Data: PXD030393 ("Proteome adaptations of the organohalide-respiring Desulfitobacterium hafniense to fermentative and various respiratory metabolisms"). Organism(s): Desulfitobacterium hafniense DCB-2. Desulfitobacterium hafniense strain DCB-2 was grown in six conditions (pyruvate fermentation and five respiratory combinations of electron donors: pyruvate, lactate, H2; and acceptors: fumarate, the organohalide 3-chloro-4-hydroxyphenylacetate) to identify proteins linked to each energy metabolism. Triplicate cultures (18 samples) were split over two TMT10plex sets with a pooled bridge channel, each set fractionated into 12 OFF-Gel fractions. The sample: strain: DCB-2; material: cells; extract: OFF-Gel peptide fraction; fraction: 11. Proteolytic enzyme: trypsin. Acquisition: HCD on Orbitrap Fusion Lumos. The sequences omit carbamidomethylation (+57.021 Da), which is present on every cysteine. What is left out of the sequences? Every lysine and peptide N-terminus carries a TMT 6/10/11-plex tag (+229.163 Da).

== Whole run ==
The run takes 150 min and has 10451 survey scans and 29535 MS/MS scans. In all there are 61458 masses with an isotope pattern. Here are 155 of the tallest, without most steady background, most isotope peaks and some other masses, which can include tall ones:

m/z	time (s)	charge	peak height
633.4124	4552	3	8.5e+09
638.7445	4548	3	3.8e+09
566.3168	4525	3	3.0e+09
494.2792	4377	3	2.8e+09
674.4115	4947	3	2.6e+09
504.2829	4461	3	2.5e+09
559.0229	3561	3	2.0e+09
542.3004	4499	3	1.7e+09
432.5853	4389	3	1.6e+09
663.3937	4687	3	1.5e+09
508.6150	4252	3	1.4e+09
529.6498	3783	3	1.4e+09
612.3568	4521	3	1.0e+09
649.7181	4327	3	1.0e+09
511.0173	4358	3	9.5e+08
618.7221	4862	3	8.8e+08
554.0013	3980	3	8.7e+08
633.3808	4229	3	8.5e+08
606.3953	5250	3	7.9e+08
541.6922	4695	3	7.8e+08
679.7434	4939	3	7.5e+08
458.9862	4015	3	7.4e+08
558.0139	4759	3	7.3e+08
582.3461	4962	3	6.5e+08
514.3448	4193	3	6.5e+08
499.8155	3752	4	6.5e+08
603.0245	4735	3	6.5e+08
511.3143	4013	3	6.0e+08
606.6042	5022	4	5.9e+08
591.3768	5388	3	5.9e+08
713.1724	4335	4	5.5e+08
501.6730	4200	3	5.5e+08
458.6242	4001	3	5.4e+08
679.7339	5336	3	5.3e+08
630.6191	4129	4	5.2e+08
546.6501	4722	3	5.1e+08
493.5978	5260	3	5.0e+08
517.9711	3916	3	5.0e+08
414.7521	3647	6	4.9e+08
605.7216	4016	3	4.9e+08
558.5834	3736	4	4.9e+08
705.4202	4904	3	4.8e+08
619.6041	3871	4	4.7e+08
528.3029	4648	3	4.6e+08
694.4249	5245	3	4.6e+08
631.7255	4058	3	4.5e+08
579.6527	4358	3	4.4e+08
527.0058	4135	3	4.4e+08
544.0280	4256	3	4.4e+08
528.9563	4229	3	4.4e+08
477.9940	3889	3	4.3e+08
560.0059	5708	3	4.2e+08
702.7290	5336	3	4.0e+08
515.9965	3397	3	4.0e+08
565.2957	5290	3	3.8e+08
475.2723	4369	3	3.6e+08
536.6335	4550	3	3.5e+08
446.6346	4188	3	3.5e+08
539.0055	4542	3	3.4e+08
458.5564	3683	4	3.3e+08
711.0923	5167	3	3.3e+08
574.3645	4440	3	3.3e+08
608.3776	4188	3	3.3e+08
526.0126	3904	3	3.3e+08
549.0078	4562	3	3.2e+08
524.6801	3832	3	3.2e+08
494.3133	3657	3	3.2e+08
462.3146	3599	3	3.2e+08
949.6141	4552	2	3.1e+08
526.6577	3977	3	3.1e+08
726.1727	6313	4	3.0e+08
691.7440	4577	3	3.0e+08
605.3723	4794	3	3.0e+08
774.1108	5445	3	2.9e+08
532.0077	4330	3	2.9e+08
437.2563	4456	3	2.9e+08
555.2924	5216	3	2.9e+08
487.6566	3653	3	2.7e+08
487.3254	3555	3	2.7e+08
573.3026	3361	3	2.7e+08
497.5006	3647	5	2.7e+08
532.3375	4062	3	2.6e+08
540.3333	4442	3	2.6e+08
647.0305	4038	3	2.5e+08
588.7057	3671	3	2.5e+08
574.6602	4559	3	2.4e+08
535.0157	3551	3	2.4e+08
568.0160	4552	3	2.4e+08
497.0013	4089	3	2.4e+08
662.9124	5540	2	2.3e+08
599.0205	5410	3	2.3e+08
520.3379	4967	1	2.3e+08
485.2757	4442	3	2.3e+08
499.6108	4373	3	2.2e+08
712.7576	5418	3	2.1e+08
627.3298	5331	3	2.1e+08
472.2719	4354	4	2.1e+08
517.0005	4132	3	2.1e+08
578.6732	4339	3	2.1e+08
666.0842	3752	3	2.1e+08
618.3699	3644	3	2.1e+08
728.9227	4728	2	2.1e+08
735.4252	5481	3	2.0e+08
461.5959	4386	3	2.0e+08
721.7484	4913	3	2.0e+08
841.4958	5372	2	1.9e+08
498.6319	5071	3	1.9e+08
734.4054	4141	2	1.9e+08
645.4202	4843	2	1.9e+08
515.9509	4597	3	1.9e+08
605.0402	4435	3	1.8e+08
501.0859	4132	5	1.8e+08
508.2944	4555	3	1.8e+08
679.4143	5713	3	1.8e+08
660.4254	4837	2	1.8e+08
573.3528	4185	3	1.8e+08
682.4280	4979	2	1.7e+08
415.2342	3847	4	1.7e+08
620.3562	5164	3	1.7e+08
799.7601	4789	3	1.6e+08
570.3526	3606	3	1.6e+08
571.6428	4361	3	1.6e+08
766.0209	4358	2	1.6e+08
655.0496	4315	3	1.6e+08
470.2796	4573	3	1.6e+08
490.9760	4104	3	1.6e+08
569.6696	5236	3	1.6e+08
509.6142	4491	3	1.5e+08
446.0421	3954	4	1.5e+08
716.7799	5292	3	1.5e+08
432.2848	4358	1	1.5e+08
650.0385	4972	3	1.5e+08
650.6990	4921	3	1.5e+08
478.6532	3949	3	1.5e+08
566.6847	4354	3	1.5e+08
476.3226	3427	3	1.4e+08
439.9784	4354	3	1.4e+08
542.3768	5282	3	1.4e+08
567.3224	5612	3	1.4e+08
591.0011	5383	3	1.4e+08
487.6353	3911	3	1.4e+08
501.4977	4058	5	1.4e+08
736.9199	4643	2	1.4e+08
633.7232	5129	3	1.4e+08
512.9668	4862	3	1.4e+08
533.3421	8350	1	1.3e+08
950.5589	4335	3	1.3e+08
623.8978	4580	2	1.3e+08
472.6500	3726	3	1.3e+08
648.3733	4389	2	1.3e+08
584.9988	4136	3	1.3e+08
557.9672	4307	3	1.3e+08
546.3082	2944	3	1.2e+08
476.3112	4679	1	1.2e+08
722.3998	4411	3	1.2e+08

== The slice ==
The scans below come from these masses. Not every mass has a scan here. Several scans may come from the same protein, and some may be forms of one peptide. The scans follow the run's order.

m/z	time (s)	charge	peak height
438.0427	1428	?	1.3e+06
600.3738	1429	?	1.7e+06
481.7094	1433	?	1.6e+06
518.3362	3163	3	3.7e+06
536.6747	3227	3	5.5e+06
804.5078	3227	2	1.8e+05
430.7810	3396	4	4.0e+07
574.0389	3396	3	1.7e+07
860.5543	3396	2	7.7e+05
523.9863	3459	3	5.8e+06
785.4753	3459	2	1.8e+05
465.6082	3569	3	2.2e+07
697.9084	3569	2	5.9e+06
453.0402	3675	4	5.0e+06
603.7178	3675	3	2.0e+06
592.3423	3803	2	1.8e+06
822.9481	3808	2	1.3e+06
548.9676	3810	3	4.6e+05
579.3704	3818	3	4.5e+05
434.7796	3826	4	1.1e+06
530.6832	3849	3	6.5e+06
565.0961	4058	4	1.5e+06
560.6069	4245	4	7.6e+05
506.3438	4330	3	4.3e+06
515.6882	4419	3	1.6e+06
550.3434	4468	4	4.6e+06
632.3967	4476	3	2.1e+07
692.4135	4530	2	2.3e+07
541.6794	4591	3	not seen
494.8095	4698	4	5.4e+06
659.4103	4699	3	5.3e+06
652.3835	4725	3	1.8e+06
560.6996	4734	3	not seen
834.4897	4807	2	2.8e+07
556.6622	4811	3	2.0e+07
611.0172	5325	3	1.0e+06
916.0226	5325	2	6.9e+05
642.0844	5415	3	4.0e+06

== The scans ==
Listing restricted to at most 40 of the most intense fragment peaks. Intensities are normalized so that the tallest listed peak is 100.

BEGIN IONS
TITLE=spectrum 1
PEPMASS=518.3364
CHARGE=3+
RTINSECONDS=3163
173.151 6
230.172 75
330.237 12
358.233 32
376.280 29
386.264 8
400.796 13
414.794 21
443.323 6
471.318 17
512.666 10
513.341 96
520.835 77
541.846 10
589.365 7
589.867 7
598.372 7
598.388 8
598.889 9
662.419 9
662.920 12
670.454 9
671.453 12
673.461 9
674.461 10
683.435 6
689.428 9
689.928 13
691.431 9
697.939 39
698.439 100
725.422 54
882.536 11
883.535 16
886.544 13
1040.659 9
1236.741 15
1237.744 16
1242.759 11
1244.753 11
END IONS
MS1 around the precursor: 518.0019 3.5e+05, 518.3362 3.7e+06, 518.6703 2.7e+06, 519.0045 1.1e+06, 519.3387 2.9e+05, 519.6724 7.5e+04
Peak annotations: 376.280 -> y1, 513.341 -> y2, 725.422 -> y4, 541.846 -> y5++, 598.388 -> y6++, 358.233 -> b1, 471.318 -> b2, 414.794 -> b3++, 1040.659 -> b5, 520.835 -> b5++, 589.365 -> b6++, 330.237 -> a1, 443.323 -> a2, 512.666 -> parent-NH3+++, 683.435 -> internal IKPD, 230.172 -> cleaved tag, 589.867 -> b6++ iso1, 598.889 -> y6++ iso1
Likeliest peptide: QIKPDHK - 95%
From: Prokaryotic membrane lipoprotein lipid attachment site profile (Dhaf_2543, B8FUF6)

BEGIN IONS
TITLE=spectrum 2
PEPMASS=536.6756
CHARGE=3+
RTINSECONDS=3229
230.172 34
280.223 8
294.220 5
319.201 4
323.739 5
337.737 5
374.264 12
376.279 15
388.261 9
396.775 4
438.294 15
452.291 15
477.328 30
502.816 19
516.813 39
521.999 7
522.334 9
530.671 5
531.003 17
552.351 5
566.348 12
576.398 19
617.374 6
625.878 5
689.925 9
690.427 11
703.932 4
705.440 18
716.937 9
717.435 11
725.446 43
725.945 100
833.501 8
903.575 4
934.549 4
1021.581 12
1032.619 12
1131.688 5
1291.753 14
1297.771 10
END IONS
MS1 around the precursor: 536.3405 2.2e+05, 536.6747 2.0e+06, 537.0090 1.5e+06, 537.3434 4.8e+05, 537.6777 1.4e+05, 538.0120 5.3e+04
Peak annotations: 376.279 -> y1, 477.328 -> y2, 576.398 -> y3, 705.440 -> y4, 833.501 -> y5, 934.549 -> y6, 1021.581 -> y7, 294.220 -> b1++, 337.737 -> b2++, 388.261 -> b3++, 903.575 -> b4, 452.291 -> b4++, 1032.619 -> b5, 516.813 -> b5++, 1131.688 -> b6, 566.348 -> b6++, 530.671 -> parent-H2O+++, 531.003 -> parent-NH3+++, 230.172 -> cleaved tag
Likeliest peptide: KSTQEVTK - 99%
From: Sec-independent translocation protein mttA/Hcf106 (Dhaf_3362, B8G2N0)

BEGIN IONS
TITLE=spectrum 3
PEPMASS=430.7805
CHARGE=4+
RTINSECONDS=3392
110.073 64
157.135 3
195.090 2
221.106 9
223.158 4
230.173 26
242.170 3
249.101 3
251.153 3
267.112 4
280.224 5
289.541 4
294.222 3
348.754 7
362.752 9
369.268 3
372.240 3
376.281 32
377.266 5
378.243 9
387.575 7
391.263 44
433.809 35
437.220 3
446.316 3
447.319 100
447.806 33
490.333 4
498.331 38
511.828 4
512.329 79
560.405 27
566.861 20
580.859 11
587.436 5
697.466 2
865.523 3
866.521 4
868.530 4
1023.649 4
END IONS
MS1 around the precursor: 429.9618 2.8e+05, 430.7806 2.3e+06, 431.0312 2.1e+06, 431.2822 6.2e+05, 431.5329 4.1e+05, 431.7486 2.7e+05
Peak annotations: 376.281 -> y1, 447.319 -> y2, 560.405 -> y3, 697.466 -> y4, 587.436 -> b1, 294.222 -> b1++, 362.752 -> b2++, 242.170 -> b2+++, 391.263 -> b3++, 447.806 -> b4++, 1023.649 -> b5, 512.329 -> b5++, 580.859 -> b6++, 387.575 -> b6+++, 195.090 -> internal HG, 223.158 -> internal HL-CO, 249.101 -> internal EH-H2O, 251.153 -> internal HL, 267.112 -> internal EH, 437.220 -> internal HGLE, 110.073 -> Imm-H, 230.173 -> cleaved tag
Likeliest peptide: KHGLEHLAK - 99%
From: Methylenetetrahydrofolate reductase (Dhaf_0077, B8FY41)

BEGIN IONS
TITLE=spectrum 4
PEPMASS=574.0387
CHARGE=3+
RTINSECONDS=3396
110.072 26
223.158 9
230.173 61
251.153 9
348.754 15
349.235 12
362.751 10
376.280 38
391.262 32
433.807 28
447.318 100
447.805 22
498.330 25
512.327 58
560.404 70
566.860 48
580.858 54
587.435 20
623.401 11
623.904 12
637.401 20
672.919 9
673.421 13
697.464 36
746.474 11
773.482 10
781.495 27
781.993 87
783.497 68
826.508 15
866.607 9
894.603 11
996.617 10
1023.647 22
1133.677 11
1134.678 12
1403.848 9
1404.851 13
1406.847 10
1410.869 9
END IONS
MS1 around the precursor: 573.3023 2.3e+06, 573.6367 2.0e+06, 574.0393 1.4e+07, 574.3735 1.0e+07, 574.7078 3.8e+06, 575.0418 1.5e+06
The same neutral mass as scan 3, at another charge and at about the same time. Recurring here: scan 3's b4++, b5, b5++, b6++, y1, y2, y3 and y4.
Peak annotations: 376.280 -> y1, 447.318 -> y2, 560.404 -> y3, 697.464 -> y4, 349.235 -> y4++, 826.508 -> y5, 996.617 -> y7, 1133.677 -> y8, 587.435 -> b1, 362.751 -> b2++, 391.262 -> b3++, 894.603 -> b4, 447.805 -> b4++, 1023.647 -> b5, 512.327 -> b5++, 580.858 -> b6++, 637.401 -> b7++, 672.919 -> b8++, 866.607 -> a4, 223.158 -> internal HL-CO, 251.153 -> internal HL, 110.072 -> Imm-H, 230.173 -> cleaved tag, 673.421 -> b8++ iso1, 1134.678 -> y8 iso1
Likeliest peptide: KHGLEHLAK - 99%
From: Methylenetetrahydrofolate reductase (Dhaf_0077, B8FY41)

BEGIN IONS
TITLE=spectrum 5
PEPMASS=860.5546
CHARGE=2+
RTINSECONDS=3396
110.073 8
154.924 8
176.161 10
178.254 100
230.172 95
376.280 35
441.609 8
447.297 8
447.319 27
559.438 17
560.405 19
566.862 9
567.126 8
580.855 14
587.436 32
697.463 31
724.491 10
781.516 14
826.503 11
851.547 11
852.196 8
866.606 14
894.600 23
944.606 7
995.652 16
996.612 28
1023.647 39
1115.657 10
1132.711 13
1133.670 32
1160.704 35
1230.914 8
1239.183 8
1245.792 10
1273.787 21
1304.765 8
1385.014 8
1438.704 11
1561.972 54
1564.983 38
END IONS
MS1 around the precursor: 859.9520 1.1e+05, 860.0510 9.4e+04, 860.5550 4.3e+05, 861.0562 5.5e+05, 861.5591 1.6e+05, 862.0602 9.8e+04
Same neutral mass as scan 4, in a different charge state and at about the same time. Recurring here: scan 4's b6++, y1, y2, y3, y4, y5, y7 and y8.
Peak annotations: 376.280 -> y1, 447.319 -> y2, 560.405 -> y3, 697.463 -> y4, 826.503 -> y5, 996.612 -> y7, 1133.670 -> y8, 587.436 -> b1, 724.491 -> b2, 781.516 -> b3, 894.600 -> b4, 1023.647 -> b5, 1160.704 -> b6, 580.855 -> b6++, 1273.787 -> b7, 1115.657 -> y8-H2O, 559.438 -> a1, 866.606 -> a4, 995.652 -> a5, 1132.711 -> a6, 1245.792 -> a7, 851.547 -> parent-H2O++, 110.073 -> Imm-H, 230.172 -> cleaved tag
Likeliest peptide: KHGLEHLAK - 99%
From: Methylenetetrahydrofolate reductase (Dhaf_0077, B8FY41)

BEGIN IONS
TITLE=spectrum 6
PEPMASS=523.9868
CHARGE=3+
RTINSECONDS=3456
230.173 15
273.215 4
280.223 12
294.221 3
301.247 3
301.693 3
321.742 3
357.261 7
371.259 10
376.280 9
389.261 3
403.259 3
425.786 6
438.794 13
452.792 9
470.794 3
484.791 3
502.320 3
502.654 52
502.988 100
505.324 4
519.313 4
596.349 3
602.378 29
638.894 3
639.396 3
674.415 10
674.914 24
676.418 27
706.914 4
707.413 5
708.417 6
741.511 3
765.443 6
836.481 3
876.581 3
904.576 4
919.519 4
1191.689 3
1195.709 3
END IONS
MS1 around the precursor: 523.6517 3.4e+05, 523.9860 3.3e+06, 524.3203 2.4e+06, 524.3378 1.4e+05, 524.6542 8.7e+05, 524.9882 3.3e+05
Peak annotations: 376.280 -> y1, 505.324 -> y2, 602.378 -> y3, 301.693 -> y3++, 765.443 -> y4, 836.481 -> y5, 294.221 -> b1++, 403.259 -> b3++, 484.791 -> b4++, 919.519 -> y6-CH4SO, 741.511 -> b3-CH4SO, 904.576 -> b4-CH4SO, 502.654 -> parent-CH4SO+++, 230.173 -> cleaved tag
Likeliest peptide: KM[+15.9949]AYPEK - 99%
From: Peptidoglycan-binding LysM (Dhaf_2242, B8FSR2)

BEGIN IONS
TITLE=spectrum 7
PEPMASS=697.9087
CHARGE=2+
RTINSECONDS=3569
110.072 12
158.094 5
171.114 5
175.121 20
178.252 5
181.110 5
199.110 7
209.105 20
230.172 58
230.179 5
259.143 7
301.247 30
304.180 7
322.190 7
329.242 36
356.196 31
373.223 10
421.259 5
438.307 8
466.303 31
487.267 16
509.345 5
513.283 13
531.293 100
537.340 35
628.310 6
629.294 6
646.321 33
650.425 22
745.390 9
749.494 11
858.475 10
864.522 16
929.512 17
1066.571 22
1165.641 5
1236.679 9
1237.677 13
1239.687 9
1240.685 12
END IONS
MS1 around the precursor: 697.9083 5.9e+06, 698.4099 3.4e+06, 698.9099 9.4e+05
Peak annotations: 175.121 -> y1, 373.223 -> y3, 531.293 -> y5, 646.321 -> y6, 745.390 -> y7, 858.475 -> y8, 929.512 -> y9, 1066.571 -> y10, 329.242 -> b1, 466.303 -> b2, 537.340 -> b3, 650.425 -> b4, 749.494 -> b5, 864.522 -> b6, 158.094 -> y1-NH3, 259.143 -> y2-NH3, 356.196 -> y3-NH3, 513.283 -> y5-H2O, 628.310 -> y6-H2O, 629.294 -> y6-NH3, 301.247 -> a1, 438.307 -> a2, 509.345 -> a3, 171.114 -> internal TP-CO, 181.110 -> internal HA-CO, 199.110 -> internal TP, 209.105 -> internal HA, 322.190 -> internal HAI, 421.259 -> internal HAIV, 110.072 -> Imm-H, 230.172 -> cleaved tag
Likeliest peptide: VHAIVN[+0.9840]GTPTR - 99%
From: Large ribosomal subunit protein bL28 (rpmB, B8FS67)

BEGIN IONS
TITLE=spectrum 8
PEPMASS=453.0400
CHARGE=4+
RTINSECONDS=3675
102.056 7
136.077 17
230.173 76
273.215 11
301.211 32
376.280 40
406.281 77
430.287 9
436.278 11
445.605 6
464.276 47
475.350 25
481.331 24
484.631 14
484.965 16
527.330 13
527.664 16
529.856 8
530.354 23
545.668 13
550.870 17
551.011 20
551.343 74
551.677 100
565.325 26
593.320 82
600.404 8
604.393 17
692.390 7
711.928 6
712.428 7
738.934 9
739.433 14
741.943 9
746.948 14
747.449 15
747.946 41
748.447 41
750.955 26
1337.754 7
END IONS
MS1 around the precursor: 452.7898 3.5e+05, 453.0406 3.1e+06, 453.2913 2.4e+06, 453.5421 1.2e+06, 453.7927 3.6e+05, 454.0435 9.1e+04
Peak annotations: 376.280 -> y1, 475.350 -> y2, 604.393 -> y3, 481.331 -> y4++, 406.281 -> y6+++, 301.211 -> b1, 464.276 -> b2, 593.320 -> b3, 692.390 -> b4, 445.605 -> b7+++, 550.870 -> y5-NH3++, 600.404 -> y6-NH3++, 273.215 -> a1, 436.278 -> a2, 565.325 -> a3, 102.056 -> Imm-E, 136.077 -> Imm-Y, 230.173 -> cleaved tag
Likeliest peptide: AYEVRKEVK - 99%
From: Peptidoglycan-binding LysM (Dhaf_2242, B8FSR2)

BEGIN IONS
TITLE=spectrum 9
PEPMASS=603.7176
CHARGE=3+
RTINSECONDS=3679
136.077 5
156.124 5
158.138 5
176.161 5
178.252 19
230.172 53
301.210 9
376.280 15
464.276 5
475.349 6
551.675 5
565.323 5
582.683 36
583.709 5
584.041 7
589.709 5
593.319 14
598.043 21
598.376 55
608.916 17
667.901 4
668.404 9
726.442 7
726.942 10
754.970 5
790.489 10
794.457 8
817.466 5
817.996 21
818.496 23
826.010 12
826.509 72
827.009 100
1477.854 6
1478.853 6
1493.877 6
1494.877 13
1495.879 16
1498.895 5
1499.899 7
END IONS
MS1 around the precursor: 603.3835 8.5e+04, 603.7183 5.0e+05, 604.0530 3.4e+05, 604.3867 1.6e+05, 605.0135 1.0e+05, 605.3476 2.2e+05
The same neutral mass as scan 8, at another charge and at about the same time. Recurring here: that scan's b1, b2, b3, y1 and y2.
Peak annotations: 376.280 -> y1, 475.349 -> y2, 608.916 -> y6++, 754.970 -> y8++, 301.210 -> b1, 464.276 -> b2, 593.319 -> b3, 667.901 -> b7++, 565.323 -> a3, 598.043 -> parent-NH3+++, 136.077 -> Imm-Y, 230.172 -> cleaved tag
Likeliest peptide: AYEVRKEVK - 80%
From: Peptidoglycan-binding LysM (Dhaf_2242, B8FSR2), if the peptide is right

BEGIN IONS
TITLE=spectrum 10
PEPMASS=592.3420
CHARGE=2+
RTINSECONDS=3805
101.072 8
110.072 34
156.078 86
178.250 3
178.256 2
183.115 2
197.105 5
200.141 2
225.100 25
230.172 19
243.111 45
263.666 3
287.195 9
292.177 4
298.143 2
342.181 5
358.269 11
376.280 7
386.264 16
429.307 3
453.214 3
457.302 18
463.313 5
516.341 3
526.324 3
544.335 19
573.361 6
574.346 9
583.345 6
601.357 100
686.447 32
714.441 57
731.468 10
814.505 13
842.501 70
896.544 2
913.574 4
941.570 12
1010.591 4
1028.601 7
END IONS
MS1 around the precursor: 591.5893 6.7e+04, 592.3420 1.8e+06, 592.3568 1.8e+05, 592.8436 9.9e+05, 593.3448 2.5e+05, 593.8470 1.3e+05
Peak annotations: 156.078 -> y1, 243.111 -> y2, 342.181 -> y3, 287.195 -> b1, 386.264 -> b2, 457.302 -> b3, 544.335 -> b4, 601.357 -> b5, 714.441 -> b6, 842.501 -> b7, 941.570 -> b8, 1028.601 -> b9, 225.100 -> y2-H2O, 453.214 -> y4-NH3, 526.324 -> b4-H2O, 583.345 -> b5-H2O, 1010.591 -> b9-H2O, 358.269 -> a2, 429.307 -> a3, 516.341 -> a4, 573.361 -> a5, 686.447 -> a6, 814.505 -> a7, 913.574 -> a8, 101.072 -> Imm-Q, 110.072 -> Imm-H, 230.172 -> cleaved tag
Likeliest peptide: GVASGIQVSH - 99%
From: Large ribosomal subunit protein bL28 (rpmB, B8FS67)

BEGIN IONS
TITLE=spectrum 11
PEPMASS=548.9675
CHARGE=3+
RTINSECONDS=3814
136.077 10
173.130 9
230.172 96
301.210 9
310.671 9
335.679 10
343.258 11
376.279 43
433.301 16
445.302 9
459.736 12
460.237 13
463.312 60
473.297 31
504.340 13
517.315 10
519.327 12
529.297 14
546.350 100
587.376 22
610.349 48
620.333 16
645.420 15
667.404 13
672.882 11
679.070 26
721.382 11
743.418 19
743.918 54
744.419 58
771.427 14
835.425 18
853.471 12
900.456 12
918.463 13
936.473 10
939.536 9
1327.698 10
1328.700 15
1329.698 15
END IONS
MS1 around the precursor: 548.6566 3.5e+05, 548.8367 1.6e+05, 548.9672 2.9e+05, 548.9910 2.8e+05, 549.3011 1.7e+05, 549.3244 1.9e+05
Peak annotations: 376.279 -> y1, 463.312 -> y2, 610.349 -> y3, 343.258 -> b1, 620.333 -> b3, 721.382 -> b4, 835.425 -> b5, 936.473 -> b6, 445.302 -> y2-H2O, 546.350 -> y3-CH4SO, 645.420 -> y4-CH4SO, 918.463 -> b6-H2O, 230.172 -> cleaved tag
Likeliest peptide: LNM[+31.9898]TNTVM[+15.9949]SK - 90%
From: Glutamine--tRNA ligase (glnS, B8G0E0)

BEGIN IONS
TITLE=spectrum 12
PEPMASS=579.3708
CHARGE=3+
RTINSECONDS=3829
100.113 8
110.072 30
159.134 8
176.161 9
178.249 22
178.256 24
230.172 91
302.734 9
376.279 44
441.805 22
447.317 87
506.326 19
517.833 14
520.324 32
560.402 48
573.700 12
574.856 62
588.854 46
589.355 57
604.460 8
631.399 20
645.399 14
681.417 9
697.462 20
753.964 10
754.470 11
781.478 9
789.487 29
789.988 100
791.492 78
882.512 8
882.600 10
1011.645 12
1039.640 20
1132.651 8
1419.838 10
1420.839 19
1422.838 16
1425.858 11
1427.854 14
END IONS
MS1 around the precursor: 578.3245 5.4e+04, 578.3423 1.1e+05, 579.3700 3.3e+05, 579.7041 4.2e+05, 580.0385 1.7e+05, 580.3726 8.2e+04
Relative to scan 5, this peptide measures about 16.00 Da heavier. Shared peaks include scan 5's y1, y2, y3 and y4. Shifted by that mass, divided by the ion's charge: scan 5's b5 to 1039.640, b6++ to 588.854.
Peak annotations: 376.279 -> y1, 447.317 -> y2, 560.402 -> y3, 697.462 -> y4, 1039.640 -> b5, 520.324 -> b5++, 588.854 -> b6++, 645.399 -> b7++, 1132.651 -> y8-NH3, 1011.645 -> a5, 573.700 -> parent-NH3+++, 110.072 -> Imm-H, 230.172 -> cleaved tag, 589.355 -> b6++ iso1
Likeliest peptide: KH[+15.9949]GLEHLAK - 60%
From: Methylenetetrahydrofolate reductase (Dhaf_0077, B8FY41), if the peptide is right

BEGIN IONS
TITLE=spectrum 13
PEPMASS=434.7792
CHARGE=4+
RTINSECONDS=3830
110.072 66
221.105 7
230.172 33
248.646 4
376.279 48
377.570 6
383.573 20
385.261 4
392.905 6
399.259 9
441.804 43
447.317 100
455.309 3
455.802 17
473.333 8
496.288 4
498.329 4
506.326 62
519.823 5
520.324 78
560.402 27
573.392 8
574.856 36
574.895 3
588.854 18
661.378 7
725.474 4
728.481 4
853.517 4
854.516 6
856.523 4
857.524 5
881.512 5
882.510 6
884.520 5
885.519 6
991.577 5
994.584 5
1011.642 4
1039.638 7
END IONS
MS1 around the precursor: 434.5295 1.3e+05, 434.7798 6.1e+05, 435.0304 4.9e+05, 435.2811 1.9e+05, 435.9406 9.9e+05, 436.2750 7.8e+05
Against scan 5, the neutral mass is about 15.99 Da heavier. Shared peaks include that scan's y1, y2 and y3. Shifted by that mass, divided by the ion's charge: scan 5's b5 to 1039.638, b6++ to 588.854.
Peak annotations: 376.279 -> y1, 447.317 -> y2, 560.402 -> y3, 399.259 -> b3++, 455.802 -> b4++, 1039.638 -> b5, 520.324 -> b5++, 588.854 -> b6++, 392.905 -> b6+++, 1011.642 -> a5, 110.072 -> Imm-H, 230.172 -> cleaved tag
Likeliest peptide: KH[+15.9949]GLEHLAK - 75%
From: Methylenetetrahydrofolate reductase (Dhaf_0077, B8FY41), if the peptide is right

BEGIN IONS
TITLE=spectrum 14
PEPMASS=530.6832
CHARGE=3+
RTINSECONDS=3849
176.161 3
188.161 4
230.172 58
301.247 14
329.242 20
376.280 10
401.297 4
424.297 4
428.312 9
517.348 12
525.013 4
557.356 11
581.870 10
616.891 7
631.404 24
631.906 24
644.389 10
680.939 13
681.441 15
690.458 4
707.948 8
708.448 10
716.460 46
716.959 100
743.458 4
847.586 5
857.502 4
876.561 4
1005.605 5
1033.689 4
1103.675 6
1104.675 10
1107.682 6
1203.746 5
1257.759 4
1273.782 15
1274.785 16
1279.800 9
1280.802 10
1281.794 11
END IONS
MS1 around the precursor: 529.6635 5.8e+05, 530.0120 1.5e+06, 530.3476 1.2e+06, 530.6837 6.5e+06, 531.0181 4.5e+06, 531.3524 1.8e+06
Peak annotations: 376.280 -> y1, 847.586 -> y3, 424.297 -> y3++, 1033.689 -> y5, 517.348 -> y5++, 581.870 -> y6++, 631.404 -> y7++, 329.242 -> b1, 428.312 -> b2, 557.356 -> b3, 644.389 -> b4, 743.458 -> b5, 857.502 -> b6, 301.247 -> a1, 525.013 -> parent-NH3+++, 230.172 -> cleaved tag, 631.906 -> y7++ iso1
Likeliest peptide: VVESVNKK - 99%
From: Transcription antitermination protein NusB (nusB, B8FQ61)

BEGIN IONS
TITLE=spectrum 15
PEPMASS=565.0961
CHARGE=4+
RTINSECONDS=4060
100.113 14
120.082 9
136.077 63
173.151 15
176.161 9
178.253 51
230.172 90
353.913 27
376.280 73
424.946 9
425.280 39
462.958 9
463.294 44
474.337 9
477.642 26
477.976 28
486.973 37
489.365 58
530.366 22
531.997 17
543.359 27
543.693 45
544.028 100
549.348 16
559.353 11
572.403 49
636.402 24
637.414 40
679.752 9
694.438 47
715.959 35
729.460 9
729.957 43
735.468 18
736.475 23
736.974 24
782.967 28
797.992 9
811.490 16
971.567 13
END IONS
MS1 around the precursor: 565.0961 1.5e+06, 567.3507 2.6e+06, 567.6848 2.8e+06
Peak annotations: none made
Likeliest peptide: no confident match

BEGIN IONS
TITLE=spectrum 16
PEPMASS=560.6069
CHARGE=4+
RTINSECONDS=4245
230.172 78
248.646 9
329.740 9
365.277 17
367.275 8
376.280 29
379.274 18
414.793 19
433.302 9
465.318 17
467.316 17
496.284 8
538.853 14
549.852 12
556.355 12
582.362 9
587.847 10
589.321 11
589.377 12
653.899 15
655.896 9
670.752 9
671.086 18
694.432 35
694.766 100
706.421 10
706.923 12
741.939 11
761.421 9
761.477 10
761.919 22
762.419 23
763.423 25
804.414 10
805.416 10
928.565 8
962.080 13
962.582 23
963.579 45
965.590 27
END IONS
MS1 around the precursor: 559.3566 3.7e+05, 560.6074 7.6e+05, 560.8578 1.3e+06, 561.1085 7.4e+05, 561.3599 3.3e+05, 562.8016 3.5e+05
Peak annotations: 376.280 -> y1, 367.275 -> y2++, 467.316 -> y4++, 582.362 -> y6++, 655.896 -> y7++, 706.421 -> y8++, 741.939 -> y9++, 329.740 -> b2++, 379.274 -> b3++, 414.793 -> b4++, 465.318 -> b5++, 538.853 -> b6++, 589.377 -> b7++, 653.899 -> b8++, 556.355 -> parent-NH3++++, 230.172 -> cleaved tag, 706.923 -> y8++ iso1
Likeliest peptide: AKVATFTEAEKK - 99%
From: Peptidoglycan-binding LysM (Dhaf_2242, B8FSR2)

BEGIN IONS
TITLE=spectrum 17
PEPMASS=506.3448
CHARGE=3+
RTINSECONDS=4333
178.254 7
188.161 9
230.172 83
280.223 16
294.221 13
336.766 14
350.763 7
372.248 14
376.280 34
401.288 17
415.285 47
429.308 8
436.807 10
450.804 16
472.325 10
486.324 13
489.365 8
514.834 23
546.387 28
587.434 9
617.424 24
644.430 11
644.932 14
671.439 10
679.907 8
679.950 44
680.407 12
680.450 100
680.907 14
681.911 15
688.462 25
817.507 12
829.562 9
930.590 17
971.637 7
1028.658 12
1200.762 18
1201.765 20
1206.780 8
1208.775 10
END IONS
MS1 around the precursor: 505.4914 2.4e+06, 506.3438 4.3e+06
Peak annotations: 376.280 -> y1, 489.365 -> y2, 546.387 -> y3, 617.424 -> y4, 688.462 -> y5, 817.507 -> y6, 930.590 -> y7, 587.434 -> b1, 294.221 -> b1++, 350.763 -> b2++, 829.562 -> b3, 415.285 -> b3++, 450.804 -> b4++, 971.637 -> b5, 486.324 -> b5++, 1028.658 -> b6, 514.834 -> b6++, 671.439 -> y5-NH3, 230.172 -> cleaved tag
Likeliest peptide: KLEAAGLK - 99%
From: 2-isopropylmalate synthase (Dhaf_2055, B8FRV4)

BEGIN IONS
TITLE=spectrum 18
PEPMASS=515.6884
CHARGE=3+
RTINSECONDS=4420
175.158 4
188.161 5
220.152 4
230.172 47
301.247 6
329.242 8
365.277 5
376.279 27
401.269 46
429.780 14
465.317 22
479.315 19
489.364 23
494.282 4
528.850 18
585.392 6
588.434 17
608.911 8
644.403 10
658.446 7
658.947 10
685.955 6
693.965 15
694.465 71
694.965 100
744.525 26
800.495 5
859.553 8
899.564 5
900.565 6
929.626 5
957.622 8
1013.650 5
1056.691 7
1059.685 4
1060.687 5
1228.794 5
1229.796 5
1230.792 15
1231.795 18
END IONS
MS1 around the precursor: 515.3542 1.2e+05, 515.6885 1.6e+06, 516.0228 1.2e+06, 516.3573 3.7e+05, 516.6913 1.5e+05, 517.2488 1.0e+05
Peak annotations: 376.279 -> y1, 489.364 -> y2, 588.434 -> y3, 744.525 -> y5, 859.553 -> y6, 608.911 -> y7++, 329.242 -> b1, 401.269 -> b3++, 429.780 -> b4++, 957.622 -> b5, 479.315 -> b5++, 1056.691 -> b6, 528.850 -> b6++, 585.392 -> b7++, 301.247 -> a1, 929.626 -> a5, 230.172 -> cleaved tag
Likeliest peptide: VKDGVVIK - 99%
From: Molybdopterin oxidoreductase (Dhaf_1197, B8G140)

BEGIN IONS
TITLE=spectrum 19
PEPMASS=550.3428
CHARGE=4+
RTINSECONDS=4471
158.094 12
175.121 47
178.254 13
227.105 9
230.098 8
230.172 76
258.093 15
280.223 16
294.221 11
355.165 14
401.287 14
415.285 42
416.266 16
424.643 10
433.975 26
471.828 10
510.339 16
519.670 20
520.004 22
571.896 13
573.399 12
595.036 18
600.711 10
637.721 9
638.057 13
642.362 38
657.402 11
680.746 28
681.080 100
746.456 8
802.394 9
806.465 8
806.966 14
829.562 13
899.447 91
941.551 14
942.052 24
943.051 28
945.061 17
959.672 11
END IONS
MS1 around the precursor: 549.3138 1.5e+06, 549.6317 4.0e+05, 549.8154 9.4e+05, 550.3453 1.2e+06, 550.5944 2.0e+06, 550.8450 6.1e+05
Peak annotations: 175.121 -> y1, 416.266 -> y3, 642.362 -> y5, 802.394 -> y6, 899.447 -> y7, 806.465 -> y11++, 294.221 -> b1++, 829.562 -> b3, 415.285 -> b3++, 471.828 -> b4++, 433.975 -> b5+++, 519.670 -> b7+++, 595.036 -> b9+++, 637.721 -> b10+++, 158.094 -> y1-NH3, 227.105 -> internal PE, 230.098 -> internal PC-CO, 258.093 -> internal PC, 355.165 -> internal PEQ, 230.172 -> cleaved tag, 520.004 -> b7+++ iso1, 638.057 -> b10+++ iso1, 806.966 -> y11++ iso1
Likeliest peptide: KIEIKPCPEQLR - 99%
From: Adenine deaminase (ade, B8FPU4)

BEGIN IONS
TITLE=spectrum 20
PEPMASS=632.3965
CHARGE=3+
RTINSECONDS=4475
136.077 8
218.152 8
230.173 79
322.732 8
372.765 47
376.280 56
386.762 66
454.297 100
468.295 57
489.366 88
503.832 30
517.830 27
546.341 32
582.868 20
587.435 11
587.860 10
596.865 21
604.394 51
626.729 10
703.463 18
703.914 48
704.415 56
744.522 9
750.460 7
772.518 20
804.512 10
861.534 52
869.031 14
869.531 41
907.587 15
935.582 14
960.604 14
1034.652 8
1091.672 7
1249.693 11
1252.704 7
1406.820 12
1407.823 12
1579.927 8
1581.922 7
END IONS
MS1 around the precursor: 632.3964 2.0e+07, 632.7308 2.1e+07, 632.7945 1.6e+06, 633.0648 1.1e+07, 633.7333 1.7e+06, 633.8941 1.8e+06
Peak annotations: 376.280 -> y1, 489.366 -> y2, 604.394 -> y3, 703.463 -> y4, 804.512 -> y5, 861.534 -> y6, 960.604 -> y7, 587.435 -> b1, 322.732 -> b2++, 772.518 -> b3, 386.762 -> b3++, 935.582 -> b4, 468.295 -> b4++, 1034.652 -> b5, 517.830 -> b5++, 1091.672 -> b6, 546.341 -> b6++, 596.865 -> b7++, 1406.820 -> b9, 703.914 -> b9++, 587.860 -> b7-H2O++, 744.522 -> a3, 907.587 -> a4, 626.729 -> parent-NH3+++, 136.077 -> Imm-Y, 230.173 -> cleaved tag, 704.415 -> b9++ iso1, 1407.823 -> b9 iso1
Likeliest peptide: KGQYVGTVDIK - 99%
From: ABC transporter related (Dhaf_2258, B8FSS8)

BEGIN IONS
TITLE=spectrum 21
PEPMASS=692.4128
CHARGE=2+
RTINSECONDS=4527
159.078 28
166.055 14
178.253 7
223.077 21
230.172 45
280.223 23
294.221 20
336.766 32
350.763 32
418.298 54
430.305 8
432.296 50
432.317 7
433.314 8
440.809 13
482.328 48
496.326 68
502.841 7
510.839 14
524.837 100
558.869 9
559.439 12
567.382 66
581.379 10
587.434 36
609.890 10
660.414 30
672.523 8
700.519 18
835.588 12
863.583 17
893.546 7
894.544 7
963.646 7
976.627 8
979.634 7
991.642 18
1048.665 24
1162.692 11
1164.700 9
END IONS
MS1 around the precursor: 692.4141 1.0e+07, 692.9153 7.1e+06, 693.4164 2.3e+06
Peak annotations: 166.055 -> y1, 223.077 -> y2, 587.434 -> b1, 700.519 -> b2, 863.583 -> b3, 991.642 -> b4, 496.326 -> b4++, 1048.665 -> b5, 524.837 -> b5++, 581.379 -> b6++, 609.890 -> b7++, 159.078 -> y2-CH4SO, 559.439 -> a1, 672.523 -> a2, 835.588 -> a3, 963.646 -> a4, 660.414 -> parent-CH4SO++, 230.172 -> cleaved tag
Likeliest peptide: KLYQGIGM[+15.9949] - 99%
From: Peptidoglycan-binding LysM (Dhaf_2242, B8FSR2)

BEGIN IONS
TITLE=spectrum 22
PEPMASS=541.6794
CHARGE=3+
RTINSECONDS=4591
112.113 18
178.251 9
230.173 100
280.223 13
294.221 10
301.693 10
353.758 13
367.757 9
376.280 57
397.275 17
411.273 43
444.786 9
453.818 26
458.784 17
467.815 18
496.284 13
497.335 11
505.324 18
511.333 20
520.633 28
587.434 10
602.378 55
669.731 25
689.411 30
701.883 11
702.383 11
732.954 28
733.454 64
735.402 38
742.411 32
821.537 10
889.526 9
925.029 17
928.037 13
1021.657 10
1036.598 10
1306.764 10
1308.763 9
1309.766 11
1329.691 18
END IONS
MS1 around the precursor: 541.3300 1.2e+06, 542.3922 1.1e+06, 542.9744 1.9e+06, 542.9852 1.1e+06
Peak annotations: 376.280 -> y1, 505.324 -> y2, 602.378 -> y3, 301.693 -> y3++, 689.411 -> y4, 889.526 -> y6, 1036.598 -> y7, 587.434 -> b1, 294.221 -> b1++, 367.757 -> b2++, 821.537 -> b3, 411.273 -> b3++, 467.815 -> b4++, 1021.657 -> b5, 511.333 -> b5++, 230.173 -> cleaved tag
Likeliest peptide: KFSLSPEK - 99%
From: DUF401 family protein (Dhaf_2904, B8FYK4)

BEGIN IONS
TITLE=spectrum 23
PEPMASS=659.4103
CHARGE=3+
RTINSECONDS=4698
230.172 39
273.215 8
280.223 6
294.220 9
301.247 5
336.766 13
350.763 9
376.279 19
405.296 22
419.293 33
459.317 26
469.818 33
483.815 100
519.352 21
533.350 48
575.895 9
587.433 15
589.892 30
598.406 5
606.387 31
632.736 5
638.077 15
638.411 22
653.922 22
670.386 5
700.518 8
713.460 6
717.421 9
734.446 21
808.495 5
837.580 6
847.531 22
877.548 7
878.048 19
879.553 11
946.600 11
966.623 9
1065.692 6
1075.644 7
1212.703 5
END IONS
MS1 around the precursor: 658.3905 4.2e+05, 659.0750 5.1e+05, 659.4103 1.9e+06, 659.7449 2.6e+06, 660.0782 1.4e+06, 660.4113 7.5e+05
Peak annotations: 376.279 -> y1, 670.386 -> y3, 587.433 -> b1, 294.220 -> b1++, 700.518 -> b2, 350.763 -> b2++, 837.580 -> b3, 419.293 -> b3++, 966.623 -> b4, 483.815 -> b4++, 1065.692 -> b5, 533.350 -> b5++, 589.892 -> b6++, 653.922 -> b7++, 459.317 -> y2-CH4SO, 606.387 -> y3-CH4SO, 734.446 -> y4-CH4SO, 847.531 -> y5-CH4SO, 946.600 -> y6-CH4SO, 1075.644 -> y7-CH4SO, 1212.703 -> y8-CH4SO, 638.077 -> parent-CH4SO+++, 230.172 -> cleaved tag, 638.411 -> parent-CH4SO+++ iso1
Likeliest peptide: KIHEVLQFM[+15.9949]K - 99%
From: Methylenetetrahydrofolate reductase (Dhaf_0077, B8FY41)

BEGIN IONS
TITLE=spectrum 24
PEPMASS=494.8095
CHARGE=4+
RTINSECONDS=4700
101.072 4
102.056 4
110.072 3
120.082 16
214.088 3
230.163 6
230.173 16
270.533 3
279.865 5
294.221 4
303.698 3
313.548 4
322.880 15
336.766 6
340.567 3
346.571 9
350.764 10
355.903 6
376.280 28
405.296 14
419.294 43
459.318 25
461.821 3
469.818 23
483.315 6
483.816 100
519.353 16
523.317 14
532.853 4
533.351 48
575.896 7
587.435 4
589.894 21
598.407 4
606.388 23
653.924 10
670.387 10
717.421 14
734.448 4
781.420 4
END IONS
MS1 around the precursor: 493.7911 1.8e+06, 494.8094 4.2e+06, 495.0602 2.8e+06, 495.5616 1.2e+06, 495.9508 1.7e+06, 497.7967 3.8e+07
Same neutral mass as scan 23, at another charge and at about the same time. Shared peaks include scan 23's b2++, b3++, b4++, b5++, b6++, b7++, y1 and y3.
Peak annotations: 376.280 -> y1, 523.317 -> y2, 670.387 -> y3, 587.435 -> b1, 294.221 -> b1++, 350.764 -> b2++, 419.294 -> b3++, 279.865 -> b3+++, 483.816 -> b4++, 322.880 -> b4+++, 533.351 -> b5++, 355.903 -> b5+++, 589.894 -> b6++, 653.924 -> b7++, 459.318 -> y2-CH4SO, 606.388 -> y3-CH4SO, 734.448 -> y4-CH4SO, 781.420 -> y4-NH3, 101.072 -> Imm-Q, 102.056 -> Imm-E, 110.072 -> Imm-H, 120.082 -> Imm-F, 230.173 -> cleaved tag
Likeliest peptide: KIHEVLQFM[+15.9949]K - 99%
From: Methylenetetrahydrofolate reductase (Dhaf_0077, B8FY41)

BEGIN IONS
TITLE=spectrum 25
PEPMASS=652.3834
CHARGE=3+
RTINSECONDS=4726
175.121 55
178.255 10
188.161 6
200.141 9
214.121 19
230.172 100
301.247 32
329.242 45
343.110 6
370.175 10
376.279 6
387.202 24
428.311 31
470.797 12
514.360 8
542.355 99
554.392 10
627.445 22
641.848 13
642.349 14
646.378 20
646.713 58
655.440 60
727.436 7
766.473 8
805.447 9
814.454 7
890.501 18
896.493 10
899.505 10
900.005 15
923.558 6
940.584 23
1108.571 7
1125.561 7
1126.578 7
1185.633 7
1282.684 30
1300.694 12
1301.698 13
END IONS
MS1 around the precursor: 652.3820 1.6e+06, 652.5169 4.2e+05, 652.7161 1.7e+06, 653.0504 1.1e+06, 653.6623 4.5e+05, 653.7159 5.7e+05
Peak annotations: 175.121 -> y1, 387.202 -> y3, 940.584 -> y6, 470.797 -> y6++, 1300.694 -> y9, 329.242 -> b1, 428.311 -> b2, 542.355 -> b3, 655.440 -> b4, 370.175 -> y3-NH3, 727.436 -> y4-NH3, 923.558 -> y6-NH3, 1282.684 -> y9-H2O, 641.848 -> y9-H2O++, 805.447 -> y12-NH3++, 301.247 -> a1, 514.360 -> a3, 627.445 -> a4, 646.378 -> parent-H2O+++, 646.713 -> parent-NH3+++, 214.121 -> internal VN, 554.392 -> internal PVK, 766.473 -> internal PVKPD, 230.172 -> cleaved tag, 642.349 -> y9-H2O++ iso1, 1301.698 -> y9 iso1
Likeliest peptide: VVNLP[+15.9949]SCPVKPDR - 70%
From: Hydrogenase (NiFe) small subunit HydA (Dhaf_3271, B8G2D9), if the peptide is right

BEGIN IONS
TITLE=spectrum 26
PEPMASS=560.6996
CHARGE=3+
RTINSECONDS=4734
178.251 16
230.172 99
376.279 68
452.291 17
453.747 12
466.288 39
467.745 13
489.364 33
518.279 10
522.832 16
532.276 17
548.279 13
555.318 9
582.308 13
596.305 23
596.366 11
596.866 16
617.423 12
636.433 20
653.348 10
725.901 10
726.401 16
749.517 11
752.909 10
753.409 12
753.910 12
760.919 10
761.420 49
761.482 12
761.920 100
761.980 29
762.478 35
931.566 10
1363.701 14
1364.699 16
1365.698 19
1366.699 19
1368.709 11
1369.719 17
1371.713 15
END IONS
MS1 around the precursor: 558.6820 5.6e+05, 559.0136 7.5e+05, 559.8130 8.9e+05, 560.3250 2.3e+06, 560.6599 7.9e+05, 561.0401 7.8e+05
Peak annotations: 376.279 -> y1, 489.364 -> y2, 636.433 -> y3, 749.517 -> y4, 931.566 -> b4, 466.288 -> b4++, 522.832 -> b5++, 596.366 -> b6++, 230.172 -> cleaved tag
Likeliest peptide: KNTEIFIK - 70%; GESKAIFIK - 25%
The fragments do not clearly separate these candidates.
From: Radical SAM domain protein (Dhaf_4175, B8FTU1), if the peptide is right

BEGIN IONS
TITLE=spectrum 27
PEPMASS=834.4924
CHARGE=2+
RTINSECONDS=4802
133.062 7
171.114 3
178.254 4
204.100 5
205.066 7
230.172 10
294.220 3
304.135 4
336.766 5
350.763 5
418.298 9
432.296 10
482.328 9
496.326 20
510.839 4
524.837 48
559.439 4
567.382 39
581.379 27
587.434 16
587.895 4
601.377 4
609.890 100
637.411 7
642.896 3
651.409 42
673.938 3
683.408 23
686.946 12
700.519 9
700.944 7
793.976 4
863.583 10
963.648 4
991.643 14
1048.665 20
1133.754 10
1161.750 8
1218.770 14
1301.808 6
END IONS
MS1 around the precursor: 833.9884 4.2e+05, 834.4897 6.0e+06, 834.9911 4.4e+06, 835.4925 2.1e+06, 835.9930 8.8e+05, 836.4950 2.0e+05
Compared with scan 21, the neutral mass is about 284.16 Da heavier. Shared peaks include scan 21's b1, b2, b3, b4, b5, b5++, b6++ and b7++.
Peak annotations: 133.062 -> y1, 204.100 -> y2, 587.434 -> b1, 700.519 -> b2, 863.583 -> b3, 991.643 -> b4, 1048.665 -> b5, 524.837 -> b5++, 1161.750 -> b6, 581.379 -> b6++, 1218.770 -> b7, 609.890 -> b7++, 683.408 -> b8++, 601.377 -> b7-NH3++, 1301.808 -> b8-CH4SO, 559.439 -> a1, 963.648 -> a4, 1133.754 -> a6, 171.114 -> internal GI, 205.066 -> internal GM[+15.9949], 304.135 -> internal GM[+15.9949]V, 230.172 -> cleaved tag
Likeliest peptide: KLYQGIGM[+15.9949]VAN - 99%
From: Peptidoglycan-binding LysM (Dhaf_2242, B8FSR2)

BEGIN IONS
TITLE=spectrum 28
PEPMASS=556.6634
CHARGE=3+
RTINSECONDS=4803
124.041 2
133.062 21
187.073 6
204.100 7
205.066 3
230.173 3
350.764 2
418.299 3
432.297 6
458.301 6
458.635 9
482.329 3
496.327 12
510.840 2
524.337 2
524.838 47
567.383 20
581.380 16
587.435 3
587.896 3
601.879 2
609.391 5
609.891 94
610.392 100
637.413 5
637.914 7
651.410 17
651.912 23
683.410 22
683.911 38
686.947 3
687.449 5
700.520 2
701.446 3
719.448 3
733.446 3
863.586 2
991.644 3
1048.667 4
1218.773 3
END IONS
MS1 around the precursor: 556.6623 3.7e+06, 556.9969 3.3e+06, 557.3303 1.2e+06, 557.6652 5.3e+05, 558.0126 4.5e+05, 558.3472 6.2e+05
Same neutral mass as scan 27, in a different charge state and at about the same time. The peaks in common include scan 27's b5, b5++, b6++, b7, b7++, b8++, y1 and y2.
Peak annotations: 133.062 -> y1, 204.100 -> y2, 587.435 -> b1, 700.520 -> b2, 350.764 -> b2++, 863.586 -> b3, 432.297 -> b3++, 991.644 -> b4, 496.327 -> b4++, 1048.667 -> b5, 524.838 -> b5++, 581.380 -> b6++, 1218.773 -> b7, 609.891 -> b7++, 683.410 -> b8++, 187.073 -> y2-NH3, 205.066 -> internal GM[+15.9949], 230.173 -> cleaved tag, 610.392 -> b7++ iso1
Likeliest peptide: KLYQGIGM[+15.9949]VAN - 99%
From: Peptidoglycan-binding LysM (Dhaf_2242, B8FSR2)

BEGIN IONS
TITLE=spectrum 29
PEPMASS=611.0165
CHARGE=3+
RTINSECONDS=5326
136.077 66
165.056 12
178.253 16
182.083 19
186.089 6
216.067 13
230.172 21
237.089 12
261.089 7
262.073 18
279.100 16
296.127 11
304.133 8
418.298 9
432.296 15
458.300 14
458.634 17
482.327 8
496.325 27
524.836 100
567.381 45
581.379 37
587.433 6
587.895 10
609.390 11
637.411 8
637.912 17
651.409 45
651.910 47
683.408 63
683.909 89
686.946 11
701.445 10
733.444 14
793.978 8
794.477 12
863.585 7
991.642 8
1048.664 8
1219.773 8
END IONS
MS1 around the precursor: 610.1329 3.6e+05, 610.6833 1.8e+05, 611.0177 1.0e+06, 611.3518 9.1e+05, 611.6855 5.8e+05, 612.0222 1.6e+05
Relative to scan 27, the neutral mass is about 163.06 Da heavier. Shared peaks include scan 27's b1, b3, b4, b5, b5++, b6++ and b8++. Moved by the same mass: that scan's y1 to 296.127 (y2 here).
Peak annotations: 182.083 -> y1, 296.127 -> y2, 587.433 -> b1, 863.585 -> b3, 432.296 -> b3++, 991.642 -> b4, 496.325 -> b4++, 1048.664 -> b5, 524.836 -> b5++, 581.379 -> b6++, 683.408 -> b8++, 279.100 -> y2-NH3, 186.089 -> internal QG, 304.133 -> internal GM[+15.9949]V, 136.077 -> Imm-Y, 230.172 -> cleaved tag, 683.909 -> b8++ iso1
Likeliest peptide: KLYQGIGM[+15.9949]VANY - 99%
From: Peptidoglycan-binding LysM (Dhaf_2242, B8FSR2)

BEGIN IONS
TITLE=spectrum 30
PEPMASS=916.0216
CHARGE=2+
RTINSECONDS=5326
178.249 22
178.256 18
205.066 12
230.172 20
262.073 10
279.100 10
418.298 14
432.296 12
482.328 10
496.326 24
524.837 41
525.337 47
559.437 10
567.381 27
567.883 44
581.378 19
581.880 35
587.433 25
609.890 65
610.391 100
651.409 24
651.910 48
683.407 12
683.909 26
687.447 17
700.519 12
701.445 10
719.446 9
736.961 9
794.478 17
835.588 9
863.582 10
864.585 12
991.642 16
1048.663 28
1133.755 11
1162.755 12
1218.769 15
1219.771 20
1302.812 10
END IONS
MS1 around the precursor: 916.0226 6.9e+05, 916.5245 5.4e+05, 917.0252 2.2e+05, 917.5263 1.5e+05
Same neutral mass as scan 29, at another charge and at about the same time. Recurring here: scan 29's b1, b3, b4, b5, b6++ and b8++.
Peak annotations: 587.433 -> b1, 700.519 -> b2, 863.582 -> b3, 991.642 -> b4, 1048.663 -> b5, 581.378 -> b6++, 1218.769 -> b7, 609.890 -> b7++, 683.407 -> b8++, 279.100 -> y2-NH3, 559.437 -> a1, 835.588 -> a3, 230.172 -> cleaved tag, 1219.771 -> b7 iso1
Likeliest peptide: KLYQGIGM[+15.9949]VANY - 99%
From: Peptidoglycan-binding LysM (Dhaf_2242, B8FSR2)

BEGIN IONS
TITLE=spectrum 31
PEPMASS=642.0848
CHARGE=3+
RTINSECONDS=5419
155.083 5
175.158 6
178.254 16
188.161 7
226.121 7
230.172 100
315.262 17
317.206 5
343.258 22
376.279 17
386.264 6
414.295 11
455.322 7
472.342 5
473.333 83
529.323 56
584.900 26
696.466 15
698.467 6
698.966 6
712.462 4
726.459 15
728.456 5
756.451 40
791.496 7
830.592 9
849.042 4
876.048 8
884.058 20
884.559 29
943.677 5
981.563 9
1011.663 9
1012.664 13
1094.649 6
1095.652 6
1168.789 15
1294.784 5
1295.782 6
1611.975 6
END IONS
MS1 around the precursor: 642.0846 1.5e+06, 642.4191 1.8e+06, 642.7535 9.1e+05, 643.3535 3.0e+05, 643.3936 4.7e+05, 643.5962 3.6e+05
Peak annotations: 376.279 -> y1, 473.333 -> y2, 830.592 -> y3, 943.677 -> y4, 472.342 -> y4++, 1168.789 -> y7, 584.900 -> y7++, 698.467 -> y9++, 791.496 -> y11++, 343.258 -> b1, 414.295 -> b2, 529.323 -> b3, 756.451 -> b5, 981.563 -> b8, 1094.649 -> b9, 726.459 -> b10++, 455.322 -> y2-H2O, 315.262 -> a1, 728.456 -> a5, 155.083 -> internal PG, 226.121 -> internal PGA, 696.466 -> internal PGALK, 230.172 -> cleaved tag, 698.966 -> y9++ iso1, 1095.652 -> b9 iso1
Likeliest peptide: IADLNPGALKPK - 99%
From: Molybdopterin oxidoreductase (Dhaf_1197, B8G140)

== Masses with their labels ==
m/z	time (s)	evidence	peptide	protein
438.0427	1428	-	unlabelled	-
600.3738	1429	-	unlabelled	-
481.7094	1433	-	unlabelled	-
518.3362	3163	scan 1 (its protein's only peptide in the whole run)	QIKPDHK	Prokaryotic membrane lipoprotein lipid attachment site profile (B8FUF6) (rests on one peptide)
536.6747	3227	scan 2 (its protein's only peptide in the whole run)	KSTQEVTK	Sec-independent translocation protein mttA/Hcf106 (B8G2N0) (rests on one peptide)
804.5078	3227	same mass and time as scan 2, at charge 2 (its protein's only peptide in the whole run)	KSTQEVTK	Sec-independent translocation protein mttA/Hcf106 (B8G2N0) (rests on one peptide)
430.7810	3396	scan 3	KHGLEHLAK	Methylenetetrahydrofolate reductase (B8FY41)
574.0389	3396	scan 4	KHGLEHLAK	Methylenetetrahydrofolate reductase (B8FY41)
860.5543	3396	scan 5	KHGLEHLAK	Methylenetetrahydrofolate reductase (B8FY41)
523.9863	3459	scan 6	KM[+15.9949]AYPEK	Peptidoglycan-binding LysM (B8FSR2)
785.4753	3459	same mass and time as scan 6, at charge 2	KM[+15.9949]AYPEK	Peptidoglycan-binding LysM (B8FSR2)
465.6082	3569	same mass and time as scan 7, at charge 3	VHAIVN[+0.9840]GTPTR	rpmB
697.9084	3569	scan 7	VHAIVN[+0.9840]GTPTR	rpmB
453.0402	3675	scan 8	AYEVRKEVK	Peptidoglycan-binding LysM (B8FSR2)
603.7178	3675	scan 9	AYEVRKEVK (uncertain)	Peptidoglycan-binding LysM (B8FSR2), if the peptide is right
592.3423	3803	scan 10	GVASGIQVSH	rpmB
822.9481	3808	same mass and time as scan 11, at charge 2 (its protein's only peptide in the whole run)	LNM[+31.9898]TNTVM[+15.9949]SK	glnS (rests on one peptide)
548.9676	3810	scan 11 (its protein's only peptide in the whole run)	LNM[+31.9898]TNTVM[+15.9949]SK	glnS (rests on one peptide)
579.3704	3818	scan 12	KH[+15.9949]GLEHLAK (uncertain)	Methylenetetrahydrofolate reductase (B8FY41), if the peptide is right
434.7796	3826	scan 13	KH[+15.9949]GLEHLAK (uncertain)	Methylenetetrahydrofolate reductase (B8FY41), if the peptide is right
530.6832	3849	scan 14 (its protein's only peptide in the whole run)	VVESVNKK	nusB (rests on one peptide)
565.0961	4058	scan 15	unlabelled	-
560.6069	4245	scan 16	AKVATFTEAEKK	Peptidoglycan-binding LysM (B8FSR2)
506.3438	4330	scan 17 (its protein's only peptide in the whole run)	KLEAAGLK	2-isopropylmalate synthase (B8FRV4) (rests on one peptide)
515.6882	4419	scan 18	VKDGVVIK	Molybdopterin oxidoreductase (B8G140)
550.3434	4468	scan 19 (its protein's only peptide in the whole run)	KIEIKPCPEQLR	ade (rests on one peptide)
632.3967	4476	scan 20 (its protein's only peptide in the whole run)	KGQYVGTVDIK	ABC transporter related (B8FSS8) (rests on one peptide)
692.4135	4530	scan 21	KLYQGIGM[+15.9949]	Peptidoglycan-binding LysM (B8FSR2)
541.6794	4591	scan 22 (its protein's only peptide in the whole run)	KFSLSPEK	DUF401 family protein (B8FYK4) (rests on one peptide)
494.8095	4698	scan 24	KIHEVLQFM[+15.9949]K	Methylenetetrahydrofolate reductase (B8FY41)
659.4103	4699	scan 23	KIHEVLQFM[+15.9949]K	Methylenetetrahydrofolate reductase (B8FY41)
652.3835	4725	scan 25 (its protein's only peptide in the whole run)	VVNLP[+15.9949]SCPVKPDR (uncertain)	Hydrogenase (NiFe) small subunit HydA (B8G2D9), if the peptide is right (rests on one peptide)
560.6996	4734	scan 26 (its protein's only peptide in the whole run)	KNTEIFIK (uncertain)	Radical SAM domain protein (B8FTU1), if the peptide is right (rests on one peptide)
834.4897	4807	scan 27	KLYQGIGM[+15.9949]VAN	Peptidoglycan-binding LysM (B8FSR2)
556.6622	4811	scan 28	KLYQGIGM[+15.9949]VAN	Peptidoglycan-binding LysM (B8FSR2)
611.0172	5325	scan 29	KLYQGIGM[+15.9949]VANY	Peptidoglycan-binding LysM (B8FSR2)
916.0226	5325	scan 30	KLYQGIGM[+15.9949]VANY	Peptidoglycan-binding LysM (B8FSR2)
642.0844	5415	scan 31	IADLNPGALKPK	Molybdopterin oxidoreductase (B8G140)

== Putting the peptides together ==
- Scans 3, 4, 5, 23 and 24: 2 peptides of Methylenetetrahydrofolate reductase (Dhaf_0077, B8FY41). These scans cover residues 206-215 and 395-403 of its 523 residues. Scans 12 and 13 may belong here too.
- Scans 6, 8, 16, 21, 27, 28, 29 and 30: 6 peptides of Peptidoglycan-binding LysM (Dhaf_2242, B8FSR2). These scans cover residues 140-151, 275-281, 288-299 and 326-334 of its 334 residues. Scan 9 may belong here too.
- Scans 7 and 10: 2 peptides of Large ribosomal subunit protein bL28 (rpmB, B8FS67). These scans cover residues 11-20 and 36-46 of its 63 residues.
- Scans 18 and 31: 2 peptides of Molybdopterin oxidoreductase (Dhaf_1197, B8G140). These scans cover residues 72-79 and 508-519 of its 934 residues.